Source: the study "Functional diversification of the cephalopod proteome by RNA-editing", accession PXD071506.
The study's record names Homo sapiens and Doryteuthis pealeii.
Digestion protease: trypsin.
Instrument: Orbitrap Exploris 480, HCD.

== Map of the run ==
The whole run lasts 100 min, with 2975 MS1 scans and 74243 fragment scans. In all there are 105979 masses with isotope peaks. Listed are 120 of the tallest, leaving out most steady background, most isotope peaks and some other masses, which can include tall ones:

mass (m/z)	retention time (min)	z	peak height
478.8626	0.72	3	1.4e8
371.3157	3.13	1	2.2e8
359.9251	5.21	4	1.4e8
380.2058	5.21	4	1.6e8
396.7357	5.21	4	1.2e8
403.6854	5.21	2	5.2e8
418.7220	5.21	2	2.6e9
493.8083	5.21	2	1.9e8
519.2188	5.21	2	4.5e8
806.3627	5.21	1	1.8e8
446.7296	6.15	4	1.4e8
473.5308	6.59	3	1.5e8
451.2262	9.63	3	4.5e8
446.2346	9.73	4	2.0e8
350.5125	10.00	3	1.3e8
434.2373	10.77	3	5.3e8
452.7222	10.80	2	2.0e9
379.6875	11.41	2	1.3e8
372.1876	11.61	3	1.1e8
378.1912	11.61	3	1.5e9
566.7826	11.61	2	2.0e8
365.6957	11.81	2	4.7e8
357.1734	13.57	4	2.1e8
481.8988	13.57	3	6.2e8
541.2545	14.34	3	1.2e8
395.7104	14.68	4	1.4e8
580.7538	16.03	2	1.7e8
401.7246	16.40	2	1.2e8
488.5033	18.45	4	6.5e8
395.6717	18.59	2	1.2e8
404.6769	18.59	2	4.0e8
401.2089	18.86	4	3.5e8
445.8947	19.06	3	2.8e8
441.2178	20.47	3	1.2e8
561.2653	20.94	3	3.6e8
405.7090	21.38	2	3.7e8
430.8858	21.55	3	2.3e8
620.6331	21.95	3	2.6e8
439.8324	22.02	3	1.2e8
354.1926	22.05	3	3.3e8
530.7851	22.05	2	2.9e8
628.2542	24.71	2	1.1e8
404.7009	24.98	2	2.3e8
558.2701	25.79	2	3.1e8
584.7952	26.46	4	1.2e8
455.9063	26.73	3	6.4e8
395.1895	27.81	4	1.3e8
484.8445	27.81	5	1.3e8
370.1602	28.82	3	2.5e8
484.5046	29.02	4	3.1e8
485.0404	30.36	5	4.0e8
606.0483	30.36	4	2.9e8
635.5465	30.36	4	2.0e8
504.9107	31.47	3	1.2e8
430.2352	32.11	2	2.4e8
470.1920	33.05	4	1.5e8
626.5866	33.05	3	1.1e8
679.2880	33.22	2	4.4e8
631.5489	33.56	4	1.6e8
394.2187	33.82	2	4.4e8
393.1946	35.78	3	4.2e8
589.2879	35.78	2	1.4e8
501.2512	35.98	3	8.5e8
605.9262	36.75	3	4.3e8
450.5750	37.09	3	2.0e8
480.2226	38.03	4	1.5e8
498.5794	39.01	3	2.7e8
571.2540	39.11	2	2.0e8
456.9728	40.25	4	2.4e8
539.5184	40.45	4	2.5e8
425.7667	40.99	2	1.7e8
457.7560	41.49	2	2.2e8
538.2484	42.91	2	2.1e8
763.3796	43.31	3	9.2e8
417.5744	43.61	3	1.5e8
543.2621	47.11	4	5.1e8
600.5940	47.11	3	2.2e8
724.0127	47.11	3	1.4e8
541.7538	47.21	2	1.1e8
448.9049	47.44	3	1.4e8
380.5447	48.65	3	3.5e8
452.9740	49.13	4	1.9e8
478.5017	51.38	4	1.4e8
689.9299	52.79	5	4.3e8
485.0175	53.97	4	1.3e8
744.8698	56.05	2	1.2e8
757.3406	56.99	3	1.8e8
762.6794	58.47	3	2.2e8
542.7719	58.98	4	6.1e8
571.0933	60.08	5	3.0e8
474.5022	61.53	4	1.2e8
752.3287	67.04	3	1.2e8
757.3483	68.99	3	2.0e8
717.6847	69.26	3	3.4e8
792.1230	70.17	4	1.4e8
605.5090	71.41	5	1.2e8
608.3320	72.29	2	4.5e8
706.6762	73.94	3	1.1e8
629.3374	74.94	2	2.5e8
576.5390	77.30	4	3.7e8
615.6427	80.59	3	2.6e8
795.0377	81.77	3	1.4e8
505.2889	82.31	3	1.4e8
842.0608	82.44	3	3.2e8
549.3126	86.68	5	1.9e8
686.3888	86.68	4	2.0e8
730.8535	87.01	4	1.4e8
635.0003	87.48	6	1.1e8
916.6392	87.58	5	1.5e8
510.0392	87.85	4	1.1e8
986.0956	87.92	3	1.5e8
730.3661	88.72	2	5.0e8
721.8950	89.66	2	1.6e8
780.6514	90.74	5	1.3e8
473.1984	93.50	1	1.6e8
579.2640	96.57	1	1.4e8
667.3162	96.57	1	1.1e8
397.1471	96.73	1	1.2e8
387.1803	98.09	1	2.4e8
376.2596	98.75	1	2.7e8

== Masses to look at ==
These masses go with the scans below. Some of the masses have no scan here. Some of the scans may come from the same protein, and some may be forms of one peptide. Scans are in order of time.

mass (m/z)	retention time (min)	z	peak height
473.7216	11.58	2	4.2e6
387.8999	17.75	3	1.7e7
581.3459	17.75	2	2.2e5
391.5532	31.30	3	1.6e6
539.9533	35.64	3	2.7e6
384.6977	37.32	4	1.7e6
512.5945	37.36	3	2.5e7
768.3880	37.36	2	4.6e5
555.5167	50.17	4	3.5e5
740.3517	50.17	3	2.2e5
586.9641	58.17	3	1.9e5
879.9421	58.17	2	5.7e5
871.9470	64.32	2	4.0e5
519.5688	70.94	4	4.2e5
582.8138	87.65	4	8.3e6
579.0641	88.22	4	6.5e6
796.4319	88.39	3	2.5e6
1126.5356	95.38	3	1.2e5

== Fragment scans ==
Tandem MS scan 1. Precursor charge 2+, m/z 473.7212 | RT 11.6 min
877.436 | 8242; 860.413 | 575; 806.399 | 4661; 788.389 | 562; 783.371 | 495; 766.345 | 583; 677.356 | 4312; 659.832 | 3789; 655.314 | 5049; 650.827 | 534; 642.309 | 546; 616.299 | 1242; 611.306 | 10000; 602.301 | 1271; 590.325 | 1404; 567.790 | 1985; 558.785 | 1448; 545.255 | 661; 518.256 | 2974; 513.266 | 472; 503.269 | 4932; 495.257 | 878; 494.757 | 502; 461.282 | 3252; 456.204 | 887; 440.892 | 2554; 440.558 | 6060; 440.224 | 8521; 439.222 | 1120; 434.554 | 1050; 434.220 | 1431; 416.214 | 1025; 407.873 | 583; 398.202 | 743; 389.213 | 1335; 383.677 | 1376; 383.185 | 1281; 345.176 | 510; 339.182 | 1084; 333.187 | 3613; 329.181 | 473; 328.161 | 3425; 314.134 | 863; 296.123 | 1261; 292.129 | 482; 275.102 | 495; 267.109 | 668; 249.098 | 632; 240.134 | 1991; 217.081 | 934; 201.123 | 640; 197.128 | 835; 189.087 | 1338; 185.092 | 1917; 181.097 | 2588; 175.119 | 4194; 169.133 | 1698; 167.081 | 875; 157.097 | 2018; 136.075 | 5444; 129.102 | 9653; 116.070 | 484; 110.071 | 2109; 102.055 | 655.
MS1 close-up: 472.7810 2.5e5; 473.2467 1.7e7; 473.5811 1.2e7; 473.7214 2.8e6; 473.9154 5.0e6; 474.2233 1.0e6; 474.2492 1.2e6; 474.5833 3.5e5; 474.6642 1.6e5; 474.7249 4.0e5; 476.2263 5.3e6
Suggested sequence: YQHEVDR, good
Fragment annotation: E immonium at 102.055, H immonium at 110.071, Y immonium at 136.075, y1 at 175.119, b2-NH3 at 275.102, b2 at 292.129, y5++ at 328.161, y6-H2O++ at 383.185, y6-NH3++ at 383.677, y3 at 389.213, y4 at 518.256, y5 at 655.314, y6-NH3 at 766.345, y6 at 783.371

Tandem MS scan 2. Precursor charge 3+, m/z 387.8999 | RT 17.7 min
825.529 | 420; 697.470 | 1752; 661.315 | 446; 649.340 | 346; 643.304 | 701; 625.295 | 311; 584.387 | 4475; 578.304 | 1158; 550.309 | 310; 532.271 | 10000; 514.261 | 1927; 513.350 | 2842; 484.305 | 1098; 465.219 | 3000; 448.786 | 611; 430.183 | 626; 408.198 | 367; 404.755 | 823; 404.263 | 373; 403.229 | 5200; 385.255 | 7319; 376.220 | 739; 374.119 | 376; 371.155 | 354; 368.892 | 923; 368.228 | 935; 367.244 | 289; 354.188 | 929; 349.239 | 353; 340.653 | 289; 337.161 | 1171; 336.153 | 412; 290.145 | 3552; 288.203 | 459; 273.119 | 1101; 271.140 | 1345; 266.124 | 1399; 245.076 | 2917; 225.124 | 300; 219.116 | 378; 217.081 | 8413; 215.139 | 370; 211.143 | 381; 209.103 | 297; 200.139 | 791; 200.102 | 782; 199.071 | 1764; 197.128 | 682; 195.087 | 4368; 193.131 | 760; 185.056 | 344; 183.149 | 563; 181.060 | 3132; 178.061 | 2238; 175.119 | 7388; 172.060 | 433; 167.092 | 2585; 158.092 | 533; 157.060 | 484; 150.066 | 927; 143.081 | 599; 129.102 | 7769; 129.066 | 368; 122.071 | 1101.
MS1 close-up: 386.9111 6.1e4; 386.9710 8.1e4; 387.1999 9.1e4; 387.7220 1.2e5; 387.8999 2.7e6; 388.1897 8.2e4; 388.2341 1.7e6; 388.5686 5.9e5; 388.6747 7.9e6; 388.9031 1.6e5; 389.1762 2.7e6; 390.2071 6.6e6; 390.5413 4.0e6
Suggested sequence: GHAAQIAKPIR, firm
Fragment annotation: int AA at 143.081, y1-NH3 at 158.092, a2 at 167.092, y1 at 175.119, int PI-CO at 183.149, y3++ at 193.131, b2 at 195.087, int AQ at 200.102, int AK at 200.139, int HA at 209.103, int PI at 211.143, b3 at 266.124, int AAQ at 271.140, y2 at 288.203, b4 at 337.161, y6++ at 349.239, y3-H2O at 367.244, y3-NH3 at 368.228, y10+++ at 368.892, y3 at 385.255, y7-NH3++ at 404.755, int HAAQ at 408.198, y8++ at 448.786, b5 at 465.219, y9++ at 484.305, y4 at 513.350, a6 at 550.309, b6 at 578.304, y5 at 584.387, b7 at 649.340, y6 at 697.470, y7 at 825.529

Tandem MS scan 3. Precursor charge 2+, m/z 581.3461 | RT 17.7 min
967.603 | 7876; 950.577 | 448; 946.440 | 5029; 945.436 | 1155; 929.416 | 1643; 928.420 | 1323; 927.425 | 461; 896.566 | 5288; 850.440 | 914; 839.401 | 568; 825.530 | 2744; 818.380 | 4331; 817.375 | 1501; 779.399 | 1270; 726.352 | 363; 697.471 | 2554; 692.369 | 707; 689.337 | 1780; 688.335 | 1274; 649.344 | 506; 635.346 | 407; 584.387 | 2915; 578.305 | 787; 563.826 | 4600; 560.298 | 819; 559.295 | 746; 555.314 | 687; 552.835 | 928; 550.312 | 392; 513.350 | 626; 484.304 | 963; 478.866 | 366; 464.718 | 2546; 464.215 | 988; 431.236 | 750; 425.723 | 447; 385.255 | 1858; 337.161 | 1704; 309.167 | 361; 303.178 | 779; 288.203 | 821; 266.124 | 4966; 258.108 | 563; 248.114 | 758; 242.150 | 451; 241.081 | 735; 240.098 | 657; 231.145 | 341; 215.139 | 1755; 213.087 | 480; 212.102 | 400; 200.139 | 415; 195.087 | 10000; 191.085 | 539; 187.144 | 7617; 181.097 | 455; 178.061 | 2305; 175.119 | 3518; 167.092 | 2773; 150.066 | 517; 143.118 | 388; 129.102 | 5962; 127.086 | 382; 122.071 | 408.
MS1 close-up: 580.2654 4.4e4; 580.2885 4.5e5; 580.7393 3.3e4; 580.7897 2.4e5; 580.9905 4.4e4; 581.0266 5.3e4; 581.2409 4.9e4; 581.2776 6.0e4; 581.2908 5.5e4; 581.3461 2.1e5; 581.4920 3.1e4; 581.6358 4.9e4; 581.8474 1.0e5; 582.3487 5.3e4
Same neutral mass as scan 2, in a different charge state and at about the same time. The peaks in common include that scan's y1, y2, y3, y4, y5, y6, y7 and y9++.
Suggested sequence: GHAAQIAKPIR, firm
Fragment annotation: a2 at 167.092, y1 at 175.119, b2 at 195.087, int AK at 200.139, int QI at 242.150, b3-H2O at 248.114, b3 at 266.124, y2 at 288.203, a4 at 309.167, b4 at 337.161, y3 at 385.255, y9++ at 484.304, y4 at 513.350, a6 at 550.312, y10++ at 552.835, b6-H2O at 560.298, b6 at 578.305, y5 at 584.387, b7 at 649.344, y6 at 697.471, y7 at 825.530, y8 at 896.566, y9-NH3 at 950.577, y9 at 967.603

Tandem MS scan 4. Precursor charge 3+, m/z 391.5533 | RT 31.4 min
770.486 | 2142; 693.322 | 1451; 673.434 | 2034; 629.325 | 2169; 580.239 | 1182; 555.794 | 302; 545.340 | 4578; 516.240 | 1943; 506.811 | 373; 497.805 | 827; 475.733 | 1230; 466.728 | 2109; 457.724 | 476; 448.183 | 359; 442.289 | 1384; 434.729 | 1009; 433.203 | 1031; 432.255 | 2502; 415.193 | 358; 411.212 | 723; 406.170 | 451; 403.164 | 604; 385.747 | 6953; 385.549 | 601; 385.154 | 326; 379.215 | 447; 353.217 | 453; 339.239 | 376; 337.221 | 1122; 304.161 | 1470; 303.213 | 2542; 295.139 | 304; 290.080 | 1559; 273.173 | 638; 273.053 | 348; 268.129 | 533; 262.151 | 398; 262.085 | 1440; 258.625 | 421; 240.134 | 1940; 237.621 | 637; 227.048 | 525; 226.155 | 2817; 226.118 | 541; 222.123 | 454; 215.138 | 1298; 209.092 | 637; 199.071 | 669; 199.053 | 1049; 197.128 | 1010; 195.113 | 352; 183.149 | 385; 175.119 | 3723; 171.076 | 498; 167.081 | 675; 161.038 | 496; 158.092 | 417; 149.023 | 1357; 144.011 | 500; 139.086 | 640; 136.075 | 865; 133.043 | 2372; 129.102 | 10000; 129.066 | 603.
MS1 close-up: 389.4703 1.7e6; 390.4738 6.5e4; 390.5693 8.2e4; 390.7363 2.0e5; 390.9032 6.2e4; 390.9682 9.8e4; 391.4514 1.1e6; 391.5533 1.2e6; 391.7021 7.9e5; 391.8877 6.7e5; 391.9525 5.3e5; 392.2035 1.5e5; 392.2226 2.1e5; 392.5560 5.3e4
Suggested sequence: C(cam)ELPKLEKR, firm
Fragment annotation: a1 at 133.043, y1-NH3 at 158.092, y1 at 175.119, int PK at 226.155, a2 at 262.085, y4++ at 273.173, b2 at 290.080, y2 at 303.213, y5++ at 337.221, int LPK at 339.239, b3-H2O at 385.154, precursor-H2O+++ at 385.549, y6++ at 385.747, b3 at 403.164, y3 at 432.255, y7++ at 442.289, y8-H2O++ at 497.805, y8++ at 506.811, y4 at 545.340, y5 at 673.434, y6 at 770.486

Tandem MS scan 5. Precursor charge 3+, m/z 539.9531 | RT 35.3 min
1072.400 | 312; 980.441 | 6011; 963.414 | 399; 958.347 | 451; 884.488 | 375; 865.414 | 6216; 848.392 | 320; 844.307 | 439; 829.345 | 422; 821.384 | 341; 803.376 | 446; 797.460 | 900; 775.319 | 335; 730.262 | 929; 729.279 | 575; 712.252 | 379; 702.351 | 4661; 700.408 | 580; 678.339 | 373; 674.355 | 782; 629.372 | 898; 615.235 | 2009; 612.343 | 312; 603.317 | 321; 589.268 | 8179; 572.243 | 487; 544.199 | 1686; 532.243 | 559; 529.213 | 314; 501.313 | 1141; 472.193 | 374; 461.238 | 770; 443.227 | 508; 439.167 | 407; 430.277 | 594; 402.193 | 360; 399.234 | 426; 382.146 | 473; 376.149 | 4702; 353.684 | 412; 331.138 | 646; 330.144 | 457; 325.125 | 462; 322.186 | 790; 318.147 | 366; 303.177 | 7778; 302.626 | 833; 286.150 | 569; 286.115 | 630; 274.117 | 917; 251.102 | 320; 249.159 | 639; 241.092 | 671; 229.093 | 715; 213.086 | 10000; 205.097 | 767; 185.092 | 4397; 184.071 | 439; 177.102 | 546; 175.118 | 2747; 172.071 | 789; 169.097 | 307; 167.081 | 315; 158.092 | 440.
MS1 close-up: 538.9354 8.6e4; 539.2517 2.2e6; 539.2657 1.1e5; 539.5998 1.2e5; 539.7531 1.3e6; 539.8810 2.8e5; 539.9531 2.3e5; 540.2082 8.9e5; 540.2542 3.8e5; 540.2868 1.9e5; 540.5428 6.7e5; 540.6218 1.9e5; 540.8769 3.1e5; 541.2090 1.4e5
Suggested sequence: PGQHQSVSPAQAAAIR, good
Fragment annotation: y1-NH3 at 158.092, y1 at 175.118, b6++ at 318.147, y8++ at 399.234, y4 at 430.277, y5 at 501.313, y6-NH3 at 612.343, y6 at 629.372, y7 at 700.408, y8 at 797.460, b8-H2O at 803.376, b8 at 821.384, y9 at 884.488

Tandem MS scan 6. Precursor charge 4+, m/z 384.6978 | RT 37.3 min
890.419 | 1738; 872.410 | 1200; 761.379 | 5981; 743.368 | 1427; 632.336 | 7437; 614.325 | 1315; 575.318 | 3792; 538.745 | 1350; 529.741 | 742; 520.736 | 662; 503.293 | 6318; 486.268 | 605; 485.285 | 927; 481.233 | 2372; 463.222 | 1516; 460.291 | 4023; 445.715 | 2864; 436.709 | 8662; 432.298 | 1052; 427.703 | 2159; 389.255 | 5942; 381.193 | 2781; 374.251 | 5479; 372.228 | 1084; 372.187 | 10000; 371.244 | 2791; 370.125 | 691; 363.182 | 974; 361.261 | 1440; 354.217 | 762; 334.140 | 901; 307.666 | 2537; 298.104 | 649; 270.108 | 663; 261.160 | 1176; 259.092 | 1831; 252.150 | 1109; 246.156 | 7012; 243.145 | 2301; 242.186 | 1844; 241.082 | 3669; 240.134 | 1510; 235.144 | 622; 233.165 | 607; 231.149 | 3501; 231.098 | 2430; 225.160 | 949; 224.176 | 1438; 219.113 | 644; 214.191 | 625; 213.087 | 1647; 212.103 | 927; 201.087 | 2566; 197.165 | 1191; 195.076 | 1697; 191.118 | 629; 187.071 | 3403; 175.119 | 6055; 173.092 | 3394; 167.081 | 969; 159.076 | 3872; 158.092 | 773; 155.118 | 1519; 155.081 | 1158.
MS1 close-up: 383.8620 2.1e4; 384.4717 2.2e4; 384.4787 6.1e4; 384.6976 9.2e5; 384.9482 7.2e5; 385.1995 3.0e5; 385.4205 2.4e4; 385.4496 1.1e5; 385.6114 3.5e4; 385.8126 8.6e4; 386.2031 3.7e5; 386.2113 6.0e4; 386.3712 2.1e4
Suggested sequence: KLFADAEEEEKAR, firm
Fragment annotation: y1-NH3 at 158.092, int AD-CO at 159.076, int AE-CO at 173.092, y1 at 175.119, int AD at 187.071, int FA-CO at 191.118, int AE at 201.087, a2 at 214.191, int FA at 219.113, b2-H2O at 224.176, b2-NH3 at 225.160, int EE-CO at 231.098, int LF-CO at 233.165, int EE-H2O at 241.082, b2 at 242.186, y4-H2O++ at 243.145, y2 at 246.156, y4++ at 252.150, int EE at 259.092, int LF at 261.160, y5-H2O++ at 307.666, int FAD at 334.140, a3 at 361.261, b3-H2O at 371.244, y6-H2O++ at 372.187, b3-NH3 at 372.228, y3 at 374.251, y6++ at 381.193, b3 at 389.255, a4 at 432.298, y7-H2O++ at 436.709, y7++ at 445.715, b4 at 460.291, y8++ at 481.233, y4-H2O at 485.285, y4-NH3 at 486.268, y4 at 503.293, y9-H2O++ at 529.741, y9++ at 538.745, b5 at 575.318, y5-H2O at 614.325, y5 at 632.336, y6-H2O at 743.368, y6 at 761.379, y7-H2O at 872.410, y7 at 890.419

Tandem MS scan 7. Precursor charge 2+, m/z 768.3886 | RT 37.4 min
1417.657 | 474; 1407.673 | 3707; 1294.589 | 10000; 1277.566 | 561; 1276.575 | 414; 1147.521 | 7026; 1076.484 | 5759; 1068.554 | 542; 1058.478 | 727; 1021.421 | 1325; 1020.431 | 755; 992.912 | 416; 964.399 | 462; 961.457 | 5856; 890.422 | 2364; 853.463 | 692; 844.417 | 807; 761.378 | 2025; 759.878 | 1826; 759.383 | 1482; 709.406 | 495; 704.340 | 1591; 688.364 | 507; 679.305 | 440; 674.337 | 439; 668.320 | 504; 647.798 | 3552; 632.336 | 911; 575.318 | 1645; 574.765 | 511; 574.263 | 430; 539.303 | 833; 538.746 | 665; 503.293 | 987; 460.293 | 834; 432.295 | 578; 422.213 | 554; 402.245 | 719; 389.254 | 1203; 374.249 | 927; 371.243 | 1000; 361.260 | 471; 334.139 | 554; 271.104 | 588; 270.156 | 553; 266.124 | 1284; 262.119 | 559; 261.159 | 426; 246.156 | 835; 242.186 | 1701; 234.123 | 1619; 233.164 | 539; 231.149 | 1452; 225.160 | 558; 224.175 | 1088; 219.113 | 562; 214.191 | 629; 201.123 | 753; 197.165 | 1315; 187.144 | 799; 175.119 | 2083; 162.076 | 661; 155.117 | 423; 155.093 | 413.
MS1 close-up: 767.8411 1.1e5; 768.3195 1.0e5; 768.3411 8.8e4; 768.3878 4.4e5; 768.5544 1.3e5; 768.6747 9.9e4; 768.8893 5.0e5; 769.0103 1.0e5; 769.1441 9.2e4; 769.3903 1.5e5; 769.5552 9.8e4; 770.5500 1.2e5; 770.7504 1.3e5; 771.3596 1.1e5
Same neutral mass as scan 6, in a different charge state and at about the same time. Recurring here: that scan's y1, y2, y3, y4, y5, y6, y7 and y9++.
Suggested sequence: KLFADAEEEEKAR, firm
Fragment annotation: y1 at 175.119, a2 at 214.191, int FA at 219.113, b2-H2O at 224.175, b2-NH3 at 225.160, int LF-CO at 233.164, b2 at 242.186, y2 at 246.156, int LF at 261.159, int FAD at 334.139, a3 at 361.260, b3-H2O at 371.243, y3 at 374.249, b3 at 389.254, a4 at 432.295, b4 at 460.293, y4 at 503.293, y9++ at 538.746, y10++ at 574.263, y10++ 13C at 574.765, b5 at 575.318, y5 at 632.336, y11++ at 647.798, y12++ at 704.340, precursor-H2O++ at 759.383, precursor-NH3++ at 759.878, y6 at 761.378, y7 at 890.422, y8 at 961.457, y9-H2O at 1058.478, y9 at 1076.484, y10 at 1147.521, y11-H2O at 1276.575, y11-NH3 at 1277.566, y11 at 1294.589, y12 at 1407.673

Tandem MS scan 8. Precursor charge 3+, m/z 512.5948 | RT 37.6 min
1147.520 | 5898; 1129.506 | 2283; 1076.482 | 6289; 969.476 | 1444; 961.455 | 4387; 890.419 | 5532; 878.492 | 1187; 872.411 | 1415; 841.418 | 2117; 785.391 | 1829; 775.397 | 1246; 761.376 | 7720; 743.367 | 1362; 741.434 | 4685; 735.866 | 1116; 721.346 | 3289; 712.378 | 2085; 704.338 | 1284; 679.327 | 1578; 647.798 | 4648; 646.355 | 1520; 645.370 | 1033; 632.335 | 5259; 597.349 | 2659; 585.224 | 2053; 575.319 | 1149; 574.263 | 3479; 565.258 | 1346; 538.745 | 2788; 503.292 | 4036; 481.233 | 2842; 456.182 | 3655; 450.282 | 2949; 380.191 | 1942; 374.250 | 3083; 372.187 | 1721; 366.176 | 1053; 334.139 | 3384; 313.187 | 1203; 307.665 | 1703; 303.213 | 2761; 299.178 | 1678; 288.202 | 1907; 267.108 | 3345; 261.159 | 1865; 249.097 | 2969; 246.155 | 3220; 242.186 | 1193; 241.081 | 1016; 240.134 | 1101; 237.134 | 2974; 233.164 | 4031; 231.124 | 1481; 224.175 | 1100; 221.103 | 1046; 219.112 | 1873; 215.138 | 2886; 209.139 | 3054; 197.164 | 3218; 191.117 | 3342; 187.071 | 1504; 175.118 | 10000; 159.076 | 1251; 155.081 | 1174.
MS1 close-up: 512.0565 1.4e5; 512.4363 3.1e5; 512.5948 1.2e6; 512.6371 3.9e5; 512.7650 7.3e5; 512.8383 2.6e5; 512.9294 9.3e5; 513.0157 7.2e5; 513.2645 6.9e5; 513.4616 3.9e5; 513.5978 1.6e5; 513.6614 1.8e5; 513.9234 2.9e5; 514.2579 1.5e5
The same neutral mass as scan 7, at another charge and at about the same time. The peaks in common include that scan's y7, y8, y9, y9++, y10, y10++, y11++ and y12++.
Suggested sequence: KLFADAEEEEKAR, firm
Fragment annotation: int AD-CO at 159.076, y1 at 175.118, int AD at 187.071, int FA-CO at 191.117, int FA at 219.112, b2-H2O at 224.175, int LF-CO at 233.164, b2 at 242.186, y2 at 246.155, int LF at 261.159, y5-H2O++ at 307.665, int FAD at 334.139, y6-H2O++ at 372.187, y3 at 374.250, y8++ at 481.233, y4 at 503.292, y9++ at 538.745, y10-H2O++ at 565.258, y10++ at 574.263, b5 at 575.319, y5 at 632.335, b6 at 646.355, y11++ at 647.798, y12++ at 704.338, y6-H2O at 743.367, y6 at 761.376, b7 at 775.397, y7-H2O at 872.411, y7 at 890.419, y8 at 961.455, y9 at 1076.482, y10-H2O at 1129.506, y10 at 1147.520

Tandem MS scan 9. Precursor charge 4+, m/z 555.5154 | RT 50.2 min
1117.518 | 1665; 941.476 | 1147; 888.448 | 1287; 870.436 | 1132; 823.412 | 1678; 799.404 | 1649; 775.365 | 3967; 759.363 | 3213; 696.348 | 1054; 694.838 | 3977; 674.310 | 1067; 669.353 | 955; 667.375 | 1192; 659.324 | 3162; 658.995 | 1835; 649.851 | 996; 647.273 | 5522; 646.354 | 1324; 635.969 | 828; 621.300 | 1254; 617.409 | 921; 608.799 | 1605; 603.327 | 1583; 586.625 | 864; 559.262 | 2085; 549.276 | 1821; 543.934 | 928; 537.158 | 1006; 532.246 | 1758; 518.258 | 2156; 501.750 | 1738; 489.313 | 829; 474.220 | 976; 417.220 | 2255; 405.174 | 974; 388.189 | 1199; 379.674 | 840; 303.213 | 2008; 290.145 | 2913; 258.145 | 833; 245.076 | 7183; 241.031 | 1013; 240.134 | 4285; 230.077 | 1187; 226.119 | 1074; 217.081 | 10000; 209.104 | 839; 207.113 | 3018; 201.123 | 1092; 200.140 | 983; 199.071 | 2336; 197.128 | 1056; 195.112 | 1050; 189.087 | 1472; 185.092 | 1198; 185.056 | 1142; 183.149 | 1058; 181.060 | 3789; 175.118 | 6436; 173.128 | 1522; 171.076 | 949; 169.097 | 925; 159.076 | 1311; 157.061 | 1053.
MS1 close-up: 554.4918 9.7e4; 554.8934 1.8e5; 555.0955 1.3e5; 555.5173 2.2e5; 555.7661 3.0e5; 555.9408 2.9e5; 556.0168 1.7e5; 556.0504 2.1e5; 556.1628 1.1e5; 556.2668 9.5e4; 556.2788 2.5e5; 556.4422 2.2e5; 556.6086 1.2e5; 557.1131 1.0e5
Suggested sequence: DEISEKQ(deam)ATVDNLKDDNQR, firm
Fragment annotation: int IS-CO at 173.128, y1 at 175.118, int IS at 201.123, a2 at 217.081, int DN at 230.077, int EK-H2O at 240.134, b2 at 245.076, int EK at 258.145, y6-NH3++ at 379.674, y6++ at 388.189, y3 at 417.220, int SEKQ(deam) at 474.220, y8++ at 501.750, y4 at 532.246, y14+++ at 549.276, y9++ at 559.262, y10++ at 608.799, y16+++ at 621.300, y5 at 647.273, y17+++ at 658.995, y11++ at 659.324, y12++ at 694.838, y13++ at 759.363, y6 at 775.365, y14++ at 823.412, y7-H2O at 870.436, y7 at 888.448, y9 at 1117.518

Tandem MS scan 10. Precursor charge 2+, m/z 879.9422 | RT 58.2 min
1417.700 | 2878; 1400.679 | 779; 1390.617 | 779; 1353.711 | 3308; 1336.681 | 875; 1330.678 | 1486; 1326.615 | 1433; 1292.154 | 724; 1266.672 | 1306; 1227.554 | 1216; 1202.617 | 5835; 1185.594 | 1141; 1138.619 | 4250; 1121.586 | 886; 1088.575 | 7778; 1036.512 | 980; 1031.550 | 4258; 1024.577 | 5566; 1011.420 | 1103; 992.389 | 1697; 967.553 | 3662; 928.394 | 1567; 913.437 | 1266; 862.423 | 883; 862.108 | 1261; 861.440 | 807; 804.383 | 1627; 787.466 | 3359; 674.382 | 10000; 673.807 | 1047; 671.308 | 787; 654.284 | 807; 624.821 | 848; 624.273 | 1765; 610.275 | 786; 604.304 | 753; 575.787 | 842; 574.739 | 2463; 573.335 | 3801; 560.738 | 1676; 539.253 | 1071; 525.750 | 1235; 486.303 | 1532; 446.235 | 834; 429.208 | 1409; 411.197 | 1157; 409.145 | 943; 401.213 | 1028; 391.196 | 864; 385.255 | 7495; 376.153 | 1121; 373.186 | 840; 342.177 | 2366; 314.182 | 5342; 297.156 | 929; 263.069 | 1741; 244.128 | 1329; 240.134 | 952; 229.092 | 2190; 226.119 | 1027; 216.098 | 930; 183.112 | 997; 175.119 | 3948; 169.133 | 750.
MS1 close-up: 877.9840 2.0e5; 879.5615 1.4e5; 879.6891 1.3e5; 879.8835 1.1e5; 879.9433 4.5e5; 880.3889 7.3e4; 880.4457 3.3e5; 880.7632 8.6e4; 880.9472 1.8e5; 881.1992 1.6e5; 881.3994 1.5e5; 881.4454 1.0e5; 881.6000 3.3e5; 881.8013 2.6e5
Suggested sequence: GGGGLSQNGPM(ox)ITSTPIR, firm
Fragment annotation: y1 at 175.119, int SQ at 216.098, b4 at 229.092, a5 at 314.182, b5 at 342.177, y3 at 385.255, a6 at 401.213, b6-H2O at 411.197, b6 at 429.208, y4 at 486.303, b7-H2O at 539.253, y5 at 573.335, b8-NH3 at 654.284, b8 at 671.308, y6 at 674.382, y7 at 787.466, y9-CH4SO at 967.553, y10-CH4SO at 1024.577, y9 at 1031.550, y10 at 1088.575, y11-CH4SO at 1138.619, y11-NH3 at 1185.594, y11 at 1202.617, y12-CH4SO at 1266.672, y12 at 1330.678, y13-CH4SO at 1353.711, y13-NH3 at 1400.679, y13 at 1417.700

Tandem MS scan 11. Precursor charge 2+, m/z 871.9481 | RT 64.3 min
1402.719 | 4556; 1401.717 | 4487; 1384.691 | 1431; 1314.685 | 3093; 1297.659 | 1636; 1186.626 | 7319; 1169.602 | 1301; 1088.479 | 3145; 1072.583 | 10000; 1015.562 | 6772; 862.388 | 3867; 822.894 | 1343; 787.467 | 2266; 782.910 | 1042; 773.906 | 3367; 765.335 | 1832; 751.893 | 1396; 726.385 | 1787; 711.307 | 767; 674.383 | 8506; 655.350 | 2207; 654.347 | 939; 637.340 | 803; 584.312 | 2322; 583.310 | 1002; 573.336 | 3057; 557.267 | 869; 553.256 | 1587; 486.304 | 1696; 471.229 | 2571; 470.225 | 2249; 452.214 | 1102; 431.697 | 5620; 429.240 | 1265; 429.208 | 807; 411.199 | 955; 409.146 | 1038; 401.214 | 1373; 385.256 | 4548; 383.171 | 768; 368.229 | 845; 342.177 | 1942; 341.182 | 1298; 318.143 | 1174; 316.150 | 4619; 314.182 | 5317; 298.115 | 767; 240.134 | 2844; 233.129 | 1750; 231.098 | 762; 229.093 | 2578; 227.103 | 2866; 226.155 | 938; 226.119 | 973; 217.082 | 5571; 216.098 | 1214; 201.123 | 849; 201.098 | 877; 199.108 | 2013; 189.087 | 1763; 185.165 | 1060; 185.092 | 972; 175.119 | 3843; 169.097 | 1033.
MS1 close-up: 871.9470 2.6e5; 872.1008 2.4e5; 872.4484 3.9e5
Compared with scan 10, this peptide measures about 15.99 Da lighter. Shared peaks include that scan's b5, b6, y1, y3, y4, y5, y6 and y7. Shifted by that mass: that scan's y9 to 1015.562, y10 to 1072.583, y11 to 1186.626, y12 to 1314.685, y13 to 1401.717.
Suggested sequence: GGGGLSQNGPMITSTPIR, firm
Fragment annotation: y1 at 175.119, int TS at 189.087, int TP at 199.108, a4 at 201.098, int LS at 201.123, int SQ at 216.098, b4 at 229.093, a5 at 314.182, b5 at 342.177, y3-NH3 at 368.229, y3 at 385.256, a6 at 401.214, b6-H2O at 411.199, b6 at 429.208, y4 at 486.304, b7 at 557.267, y5 at 573.336, y6 at 674.383, b9-NH3 at 711.307, y7 at 787.467, y9 at 1015.562, y10 at 1072.583, y11-NH3 at 1169.602, y11 at 1186.626, y12-NH3 at 1297.659, y12 at 1314.685, y13-NH3 at 1384.691, y13 at 1401.717, y13 13C at 1402.719

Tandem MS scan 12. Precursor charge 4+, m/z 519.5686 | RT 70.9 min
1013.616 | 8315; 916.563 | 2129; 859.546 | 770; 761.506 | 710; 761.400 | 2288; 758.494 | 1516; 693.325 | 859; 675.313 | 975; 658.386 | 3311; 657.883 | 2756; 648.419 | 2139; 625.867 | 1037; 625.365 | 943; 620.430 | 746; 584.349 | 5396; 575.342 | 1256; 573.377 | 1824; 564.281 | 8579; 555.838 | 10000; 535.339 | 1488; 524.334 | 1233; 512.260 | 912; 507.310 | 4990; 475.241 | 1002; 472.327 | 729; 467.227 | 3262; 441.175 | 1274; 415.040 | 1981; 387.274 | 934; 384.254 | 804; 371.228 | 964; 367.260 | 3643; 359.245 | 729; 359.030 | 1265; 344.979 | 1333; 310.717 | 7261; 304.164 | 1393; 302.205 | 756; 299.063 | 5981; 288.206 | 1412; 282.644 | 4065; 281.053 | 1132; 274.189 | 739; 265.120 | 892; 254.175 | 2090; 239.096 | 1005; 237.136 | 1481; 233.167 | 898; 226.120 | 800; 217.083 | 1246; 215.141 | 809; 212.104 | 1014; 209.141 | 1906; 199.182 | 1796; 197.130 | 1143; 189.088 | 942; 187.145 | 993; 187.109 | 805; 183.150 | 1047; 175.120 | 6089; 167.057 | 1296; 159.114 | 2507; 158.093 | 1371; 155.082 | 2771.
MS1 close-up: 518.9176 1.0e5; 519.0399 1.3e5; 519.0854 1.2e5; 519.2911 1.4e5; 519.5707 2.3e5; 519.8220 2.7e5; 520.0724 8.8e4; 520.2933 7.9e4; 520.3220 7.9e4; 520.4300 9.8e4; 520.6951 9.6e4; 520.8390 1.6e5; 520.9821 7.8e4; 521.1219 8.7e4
Suggested sequence: HVKGILLFGPPGTGKTLIAR, firm
Fragment annotation: int GP at 155.082, y1-NH3 at 158.093, y1 at 175.120, int TL-CO at 187.145, int TL-H2O at 197.130, a2 at 209.141, int TL at 215.141, b2 at 237.136, y3 at 359.245, y4 at 472.327, y10++ at 507.310, b5 at 535.339, y11++ at 555.838, y5 at 573.377, y12-H2O++ at 575.342, y12++ at 584.349, a6 at 620.430, b6 at 648.419, y13++ at 657.883, y13++ 13C at 658.386, y7 at 758.494, b7 at 761.506, y8 at 859.546, y9 at 916.563, y10 at 1013.616

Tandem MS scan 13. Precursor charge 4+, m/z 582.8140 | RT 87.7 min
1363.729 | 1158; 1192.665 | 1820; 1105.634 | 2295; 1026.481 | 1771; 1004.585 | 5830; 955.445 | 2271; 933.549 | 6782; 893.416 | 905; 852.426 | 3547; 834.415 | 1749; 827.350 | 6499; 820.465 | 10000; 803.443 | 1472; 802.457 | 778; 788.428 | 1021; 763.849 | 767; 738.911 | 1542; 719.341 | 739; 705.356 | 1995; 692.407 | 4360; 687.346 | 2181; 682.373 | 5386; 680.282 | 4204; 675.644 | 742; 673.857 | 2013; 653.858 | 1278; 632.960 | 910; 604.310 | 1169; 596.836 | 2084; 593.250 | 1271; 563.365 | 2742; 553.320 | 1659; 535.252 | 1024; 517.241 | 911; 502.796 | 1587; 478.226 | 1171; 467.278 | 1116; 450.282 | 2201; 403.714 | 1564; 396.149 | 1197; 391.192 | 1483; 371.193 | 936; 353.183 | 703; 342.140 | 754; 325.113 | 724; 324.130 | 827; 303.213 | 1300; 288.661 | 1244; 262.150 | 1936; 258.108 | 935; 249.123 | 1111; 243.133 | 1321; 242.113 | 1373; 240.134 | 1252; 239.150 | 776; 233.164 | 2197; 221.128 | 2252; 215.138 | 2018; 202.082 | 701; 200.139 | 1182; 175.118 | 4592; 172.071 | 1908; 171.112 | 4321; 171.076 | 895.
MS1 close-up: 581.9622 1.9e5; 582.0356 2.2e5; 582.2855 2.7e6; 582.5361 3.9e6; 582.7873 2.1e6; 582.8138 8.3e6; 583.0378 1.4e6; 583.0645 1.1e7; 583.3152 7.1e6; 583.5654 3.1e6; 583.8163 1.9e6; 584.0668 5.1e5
Suggested sequence: GLKM(ox)SATFIGNSTAIQELFKR, fair; alternatively GLKM(ox)ASTFIGNSTAIQELFKR, speculative; alternatively GLKM(diox)AATFIGNSTAIQELFKR, speculative
Fragment annotation, taking the likeliest candidate: b2 at 171.112, int GN at 172.071, y1 at 175.118, int NS at 202.082, int EL-CO at 215.138, int TF-CO at 221.128, int EL at 243.133, int TF at 249.123, int QE at 258.108, y2 at 303.213, b7++ at 353.183, int IQE at 371.193, y3 at 450.282, y7++ at 467.278, y8++ at 502.796, y9++ at 553.320, y4 at 563.365, y10++ at 596.836, b6 at 604.310, y11++ at 653.858, y12-NH3++ at 673.857, y12++ at 682.373, b7-H2O at 687.346, y5 at 692.407, b7 at 705.356, y13++ at 738.911, b8-CH4SO at 788.428, y6-H2O at 802.457, y6-NH3 at 803.443, y6 at 820.465, b8-H2O at 834.415, b8 at 852.426, y7 at 933.549, y8 at 1004.585, y9 at 1105.634, y10 at 1192.665, y12 at 1363.729

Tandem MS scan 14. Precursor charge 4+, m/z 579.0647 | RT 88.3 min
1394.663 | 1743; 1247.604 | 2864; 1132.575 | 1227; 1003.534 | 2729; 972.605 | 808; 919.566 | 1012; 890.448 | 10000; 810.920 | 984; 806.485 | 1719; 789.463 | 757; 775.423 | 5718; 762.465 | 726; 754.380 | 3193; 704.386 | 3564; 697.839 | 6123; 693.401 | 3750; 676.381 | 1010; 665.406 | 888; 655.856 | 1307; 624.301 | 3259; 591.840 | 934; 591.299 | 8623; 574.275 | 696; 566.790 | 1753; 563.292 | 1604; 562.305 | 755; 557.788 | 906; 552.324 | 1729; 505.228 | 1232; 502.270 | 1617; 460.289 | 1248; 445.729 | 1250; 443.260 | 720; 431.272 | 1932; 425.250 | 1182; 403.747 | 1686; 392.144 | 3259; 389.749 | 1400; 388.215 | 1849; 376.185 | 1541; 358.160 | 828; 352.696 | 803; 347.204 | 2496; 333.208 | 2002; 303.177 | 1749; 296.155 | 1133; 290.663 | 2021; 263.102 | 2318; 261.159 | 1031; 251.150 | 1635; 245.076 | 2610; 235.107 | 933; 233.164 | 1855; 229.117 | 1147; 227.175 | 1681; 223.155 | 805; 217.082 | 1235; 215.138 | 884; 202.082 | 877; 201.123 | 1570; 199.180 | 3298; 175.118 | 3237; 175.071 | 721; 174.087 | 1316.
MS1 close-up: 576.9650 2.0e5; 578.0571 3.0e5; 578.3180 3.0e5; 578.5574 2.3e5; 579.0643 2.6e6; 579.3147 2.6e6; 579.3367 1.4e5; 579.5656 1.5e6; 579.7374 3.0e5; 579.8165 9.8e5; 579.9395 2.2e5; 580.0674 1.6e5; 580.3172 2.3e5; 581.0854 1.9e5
Suggested sequence: NSKLHIIIFDEIDAIC(cam)KQR, firm
Fragment annotation: a2 at 174.087, y1 at 175.118, int II-CO at 199.180, int ID-CO at 201.123, b2 at 202.082, int DE-CO at 217.082, int LH-CO at 223.155, int II at 227.175, int ID at 229.117, int IF-CO at 233.164, int FD-CO at 235.107, int DE at 245.076, int LH at 251.150, int IF at 261.159, int FD at 263.102, b5++ at 290.663, y4++ at 296.155, y2 at 303.177, b6++ at 347.204, y5++ at 352.696, int DEI at 358.160, int IFD at 376.185, y6++ at 388.215, int FDE at 392.144, b7++ at 403.747, b4-H2O at 425.250, y3 at 431.272, b4 at 443.260, y7++ at 445.729, b8++ at 460.289, y8++ at 502.270, int IFDE at 505.228, y9-H2O++ at 557.788, b5-H2O at 562.305, b5-NH3 at 563.292, y9++ at 566.790, y4-NH3 at 574.275, y4 at 591.299, y10++ at 624.301, b11++ at 655.856, a6 at 665.406, b6-NH3 at 676.381, b6 at 693.401, y11++ at 697.839, y5 at 704.386, y12++ at 754.380, y6 at 775.423, b7-NH3 at 789.463, b7 at 806.485, y13++ at 810.920, y7 at 890.448, b8 at 919.566, y8 at 1003.534, y9 at 1132.575, y10 at 1247.604, y11 at 1394.663

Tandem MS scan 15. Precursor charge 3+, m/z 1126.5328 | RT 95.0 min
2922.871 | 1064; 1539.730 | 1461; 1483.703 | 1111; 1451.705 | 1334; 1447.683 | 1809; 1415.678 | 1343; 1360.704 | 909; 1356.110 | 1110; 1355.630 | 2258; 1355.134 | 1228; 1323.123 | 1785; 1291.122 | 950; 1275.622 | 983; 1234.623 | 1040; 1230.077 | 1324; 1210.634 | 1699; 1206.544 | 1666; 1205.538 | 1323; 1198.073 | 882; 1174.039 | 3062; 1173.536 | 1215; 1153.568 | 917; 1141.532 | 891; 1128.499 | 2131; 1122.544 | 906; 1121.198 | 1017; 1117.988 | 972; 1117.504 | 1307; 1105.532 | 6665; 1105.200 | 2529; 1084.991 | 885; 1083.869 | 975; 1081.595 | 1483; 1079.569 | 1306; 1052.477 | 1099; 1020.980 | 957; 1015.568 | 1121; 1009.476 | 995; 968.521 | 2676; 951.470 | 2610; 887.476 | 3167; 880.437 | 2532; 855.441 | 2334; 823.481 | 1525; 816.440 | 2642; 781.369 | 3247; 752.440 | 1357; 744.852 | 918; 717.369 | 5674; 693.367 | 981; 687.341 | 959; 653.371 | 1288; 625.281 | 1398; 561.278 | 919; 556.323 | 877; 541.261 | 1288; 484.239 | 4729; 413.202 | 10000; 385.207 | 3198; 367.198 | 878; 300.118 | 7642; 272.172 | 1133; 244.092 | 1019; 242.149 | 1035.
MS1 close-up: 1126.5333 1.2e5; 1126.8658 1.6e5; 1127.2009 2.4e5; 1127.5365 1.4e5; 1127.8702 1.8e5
Suggested sequence: (ac)-AADLAGKWILESSENFDDYMKAVGVGM(ox)VM(ox)R, firm
Fragment annotation: int LAG at 242.149, int EN at 244.092, b3 at 300.118, a4 at 385.207, b4 at 413.202, b5 at 484.239, b6 at 541.261, y5-CH4SO at 561.278, y5 at 625.281, y12++ at 687.341, y7-CH4SO at 717.369, y13++ at 744.852, y7 at 781.369, y8-CH4SO at 816.440, b8 at 855.441, y8 at 880.437, y9-CH4SO at 887.476, y9 at 951.470, b9 at 968.521, y10-CH4SO at 1015.568, y10 at 1079.569, b10 at 1081.595, precursor-CH4SO+++ at 1105.200, precursor-CH4SO+++ 13C at 1105.532, y21-CH4SO++ at 1173.536, y21-CH4SO++ 13C at 1174.039, y21++ at 1205.538, b11 at 1210.634, y23-CH4SO++ at 1323.123, y23++ at 1355.134, y23++ 13C at 1355.630, y25-CH4SO++ at 1415.678, y25++ at 1447.683, y27++ at 1539.730

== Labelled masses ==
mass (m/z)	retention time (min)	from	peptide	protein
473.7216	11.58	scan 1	YQHEVDR	Kinesin heavy chain (P21613)
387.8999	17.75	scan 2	GHAAQIAKPIR	Kinesin heavy chain (P21613)
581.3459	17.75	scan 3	GHAAQIAKPIR	Kinesin heavy chain (P21613)
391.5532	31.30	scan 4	C(cam)ELPKLEKR	Kinesin heavy chain (P21613) (or a close relative)
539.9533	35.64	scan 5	PGQHQSVSPAQAAAIR	Kinesin heavy chain (P21613)
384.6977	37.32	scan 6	KLFADAEEEEKAR	nsf
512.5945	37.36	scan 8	KLFADAEEEEKAR	nsf
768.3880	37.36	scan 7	KLFADAEEEEKAR	nsf
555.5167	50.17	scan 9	DEISEKQ(deam)ATVDNLKDDNQR	Kinesin heavy chain (P21613)
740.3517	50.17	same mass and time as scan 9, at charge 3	DEISEKQ(deam)ATVDNLKDDNQR	Kinesin heavy chain (P21613)
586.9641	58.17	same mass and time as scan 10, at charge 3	GGGGLSQNGPM(ox)ITSTPIR	Kinesin heavy chain (P21613)
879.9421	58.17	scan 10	GGGGLSQNGPM(ox)ITSTPIR	Kinesin heavy chain (P21613)
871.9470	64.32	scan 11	GGGGLSQNGPMITSTPIR	Kinesin heavy chain (P21613)
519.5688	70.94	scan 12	HVKGILLFGPPGTGKTLIAR	nsf
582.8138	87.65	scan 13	GLKM(ox)SATFIGNSTAIQELFKR (uncertain)	-
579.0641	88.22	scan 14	NSKLHIIIFDEIDAIC(cam)KQR	nsf
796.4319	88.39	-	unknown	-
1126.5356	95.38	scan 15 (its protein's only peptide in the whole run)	(ac)-AADLAGKWILESSENFDDYMKAVGVGM(ox)VM(ox)R	Sodium/calcium exchanger regulatory protein 1 (C4N147) (rests on one peptide)

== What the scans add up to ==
- Scans 1, 2, 3, 4, 5, 9, 10 and 11: 6 peptides of Kinesin heavy chain (P21613, Doryteuthis pealeii). These scans cover residues 719-737, 859-867, 896-902 and 916-960 of its 967 residues. 1 of the peptides could also come from a close relative.
- Scans 6, 7, 8, 12 and 14: 3 peptides of Vesicle-fusing ATPase (nsf, O46136, Doryteuthis pealeii). These scans cover residues 109-128, 161-173 and 176-194 of its 600 residues.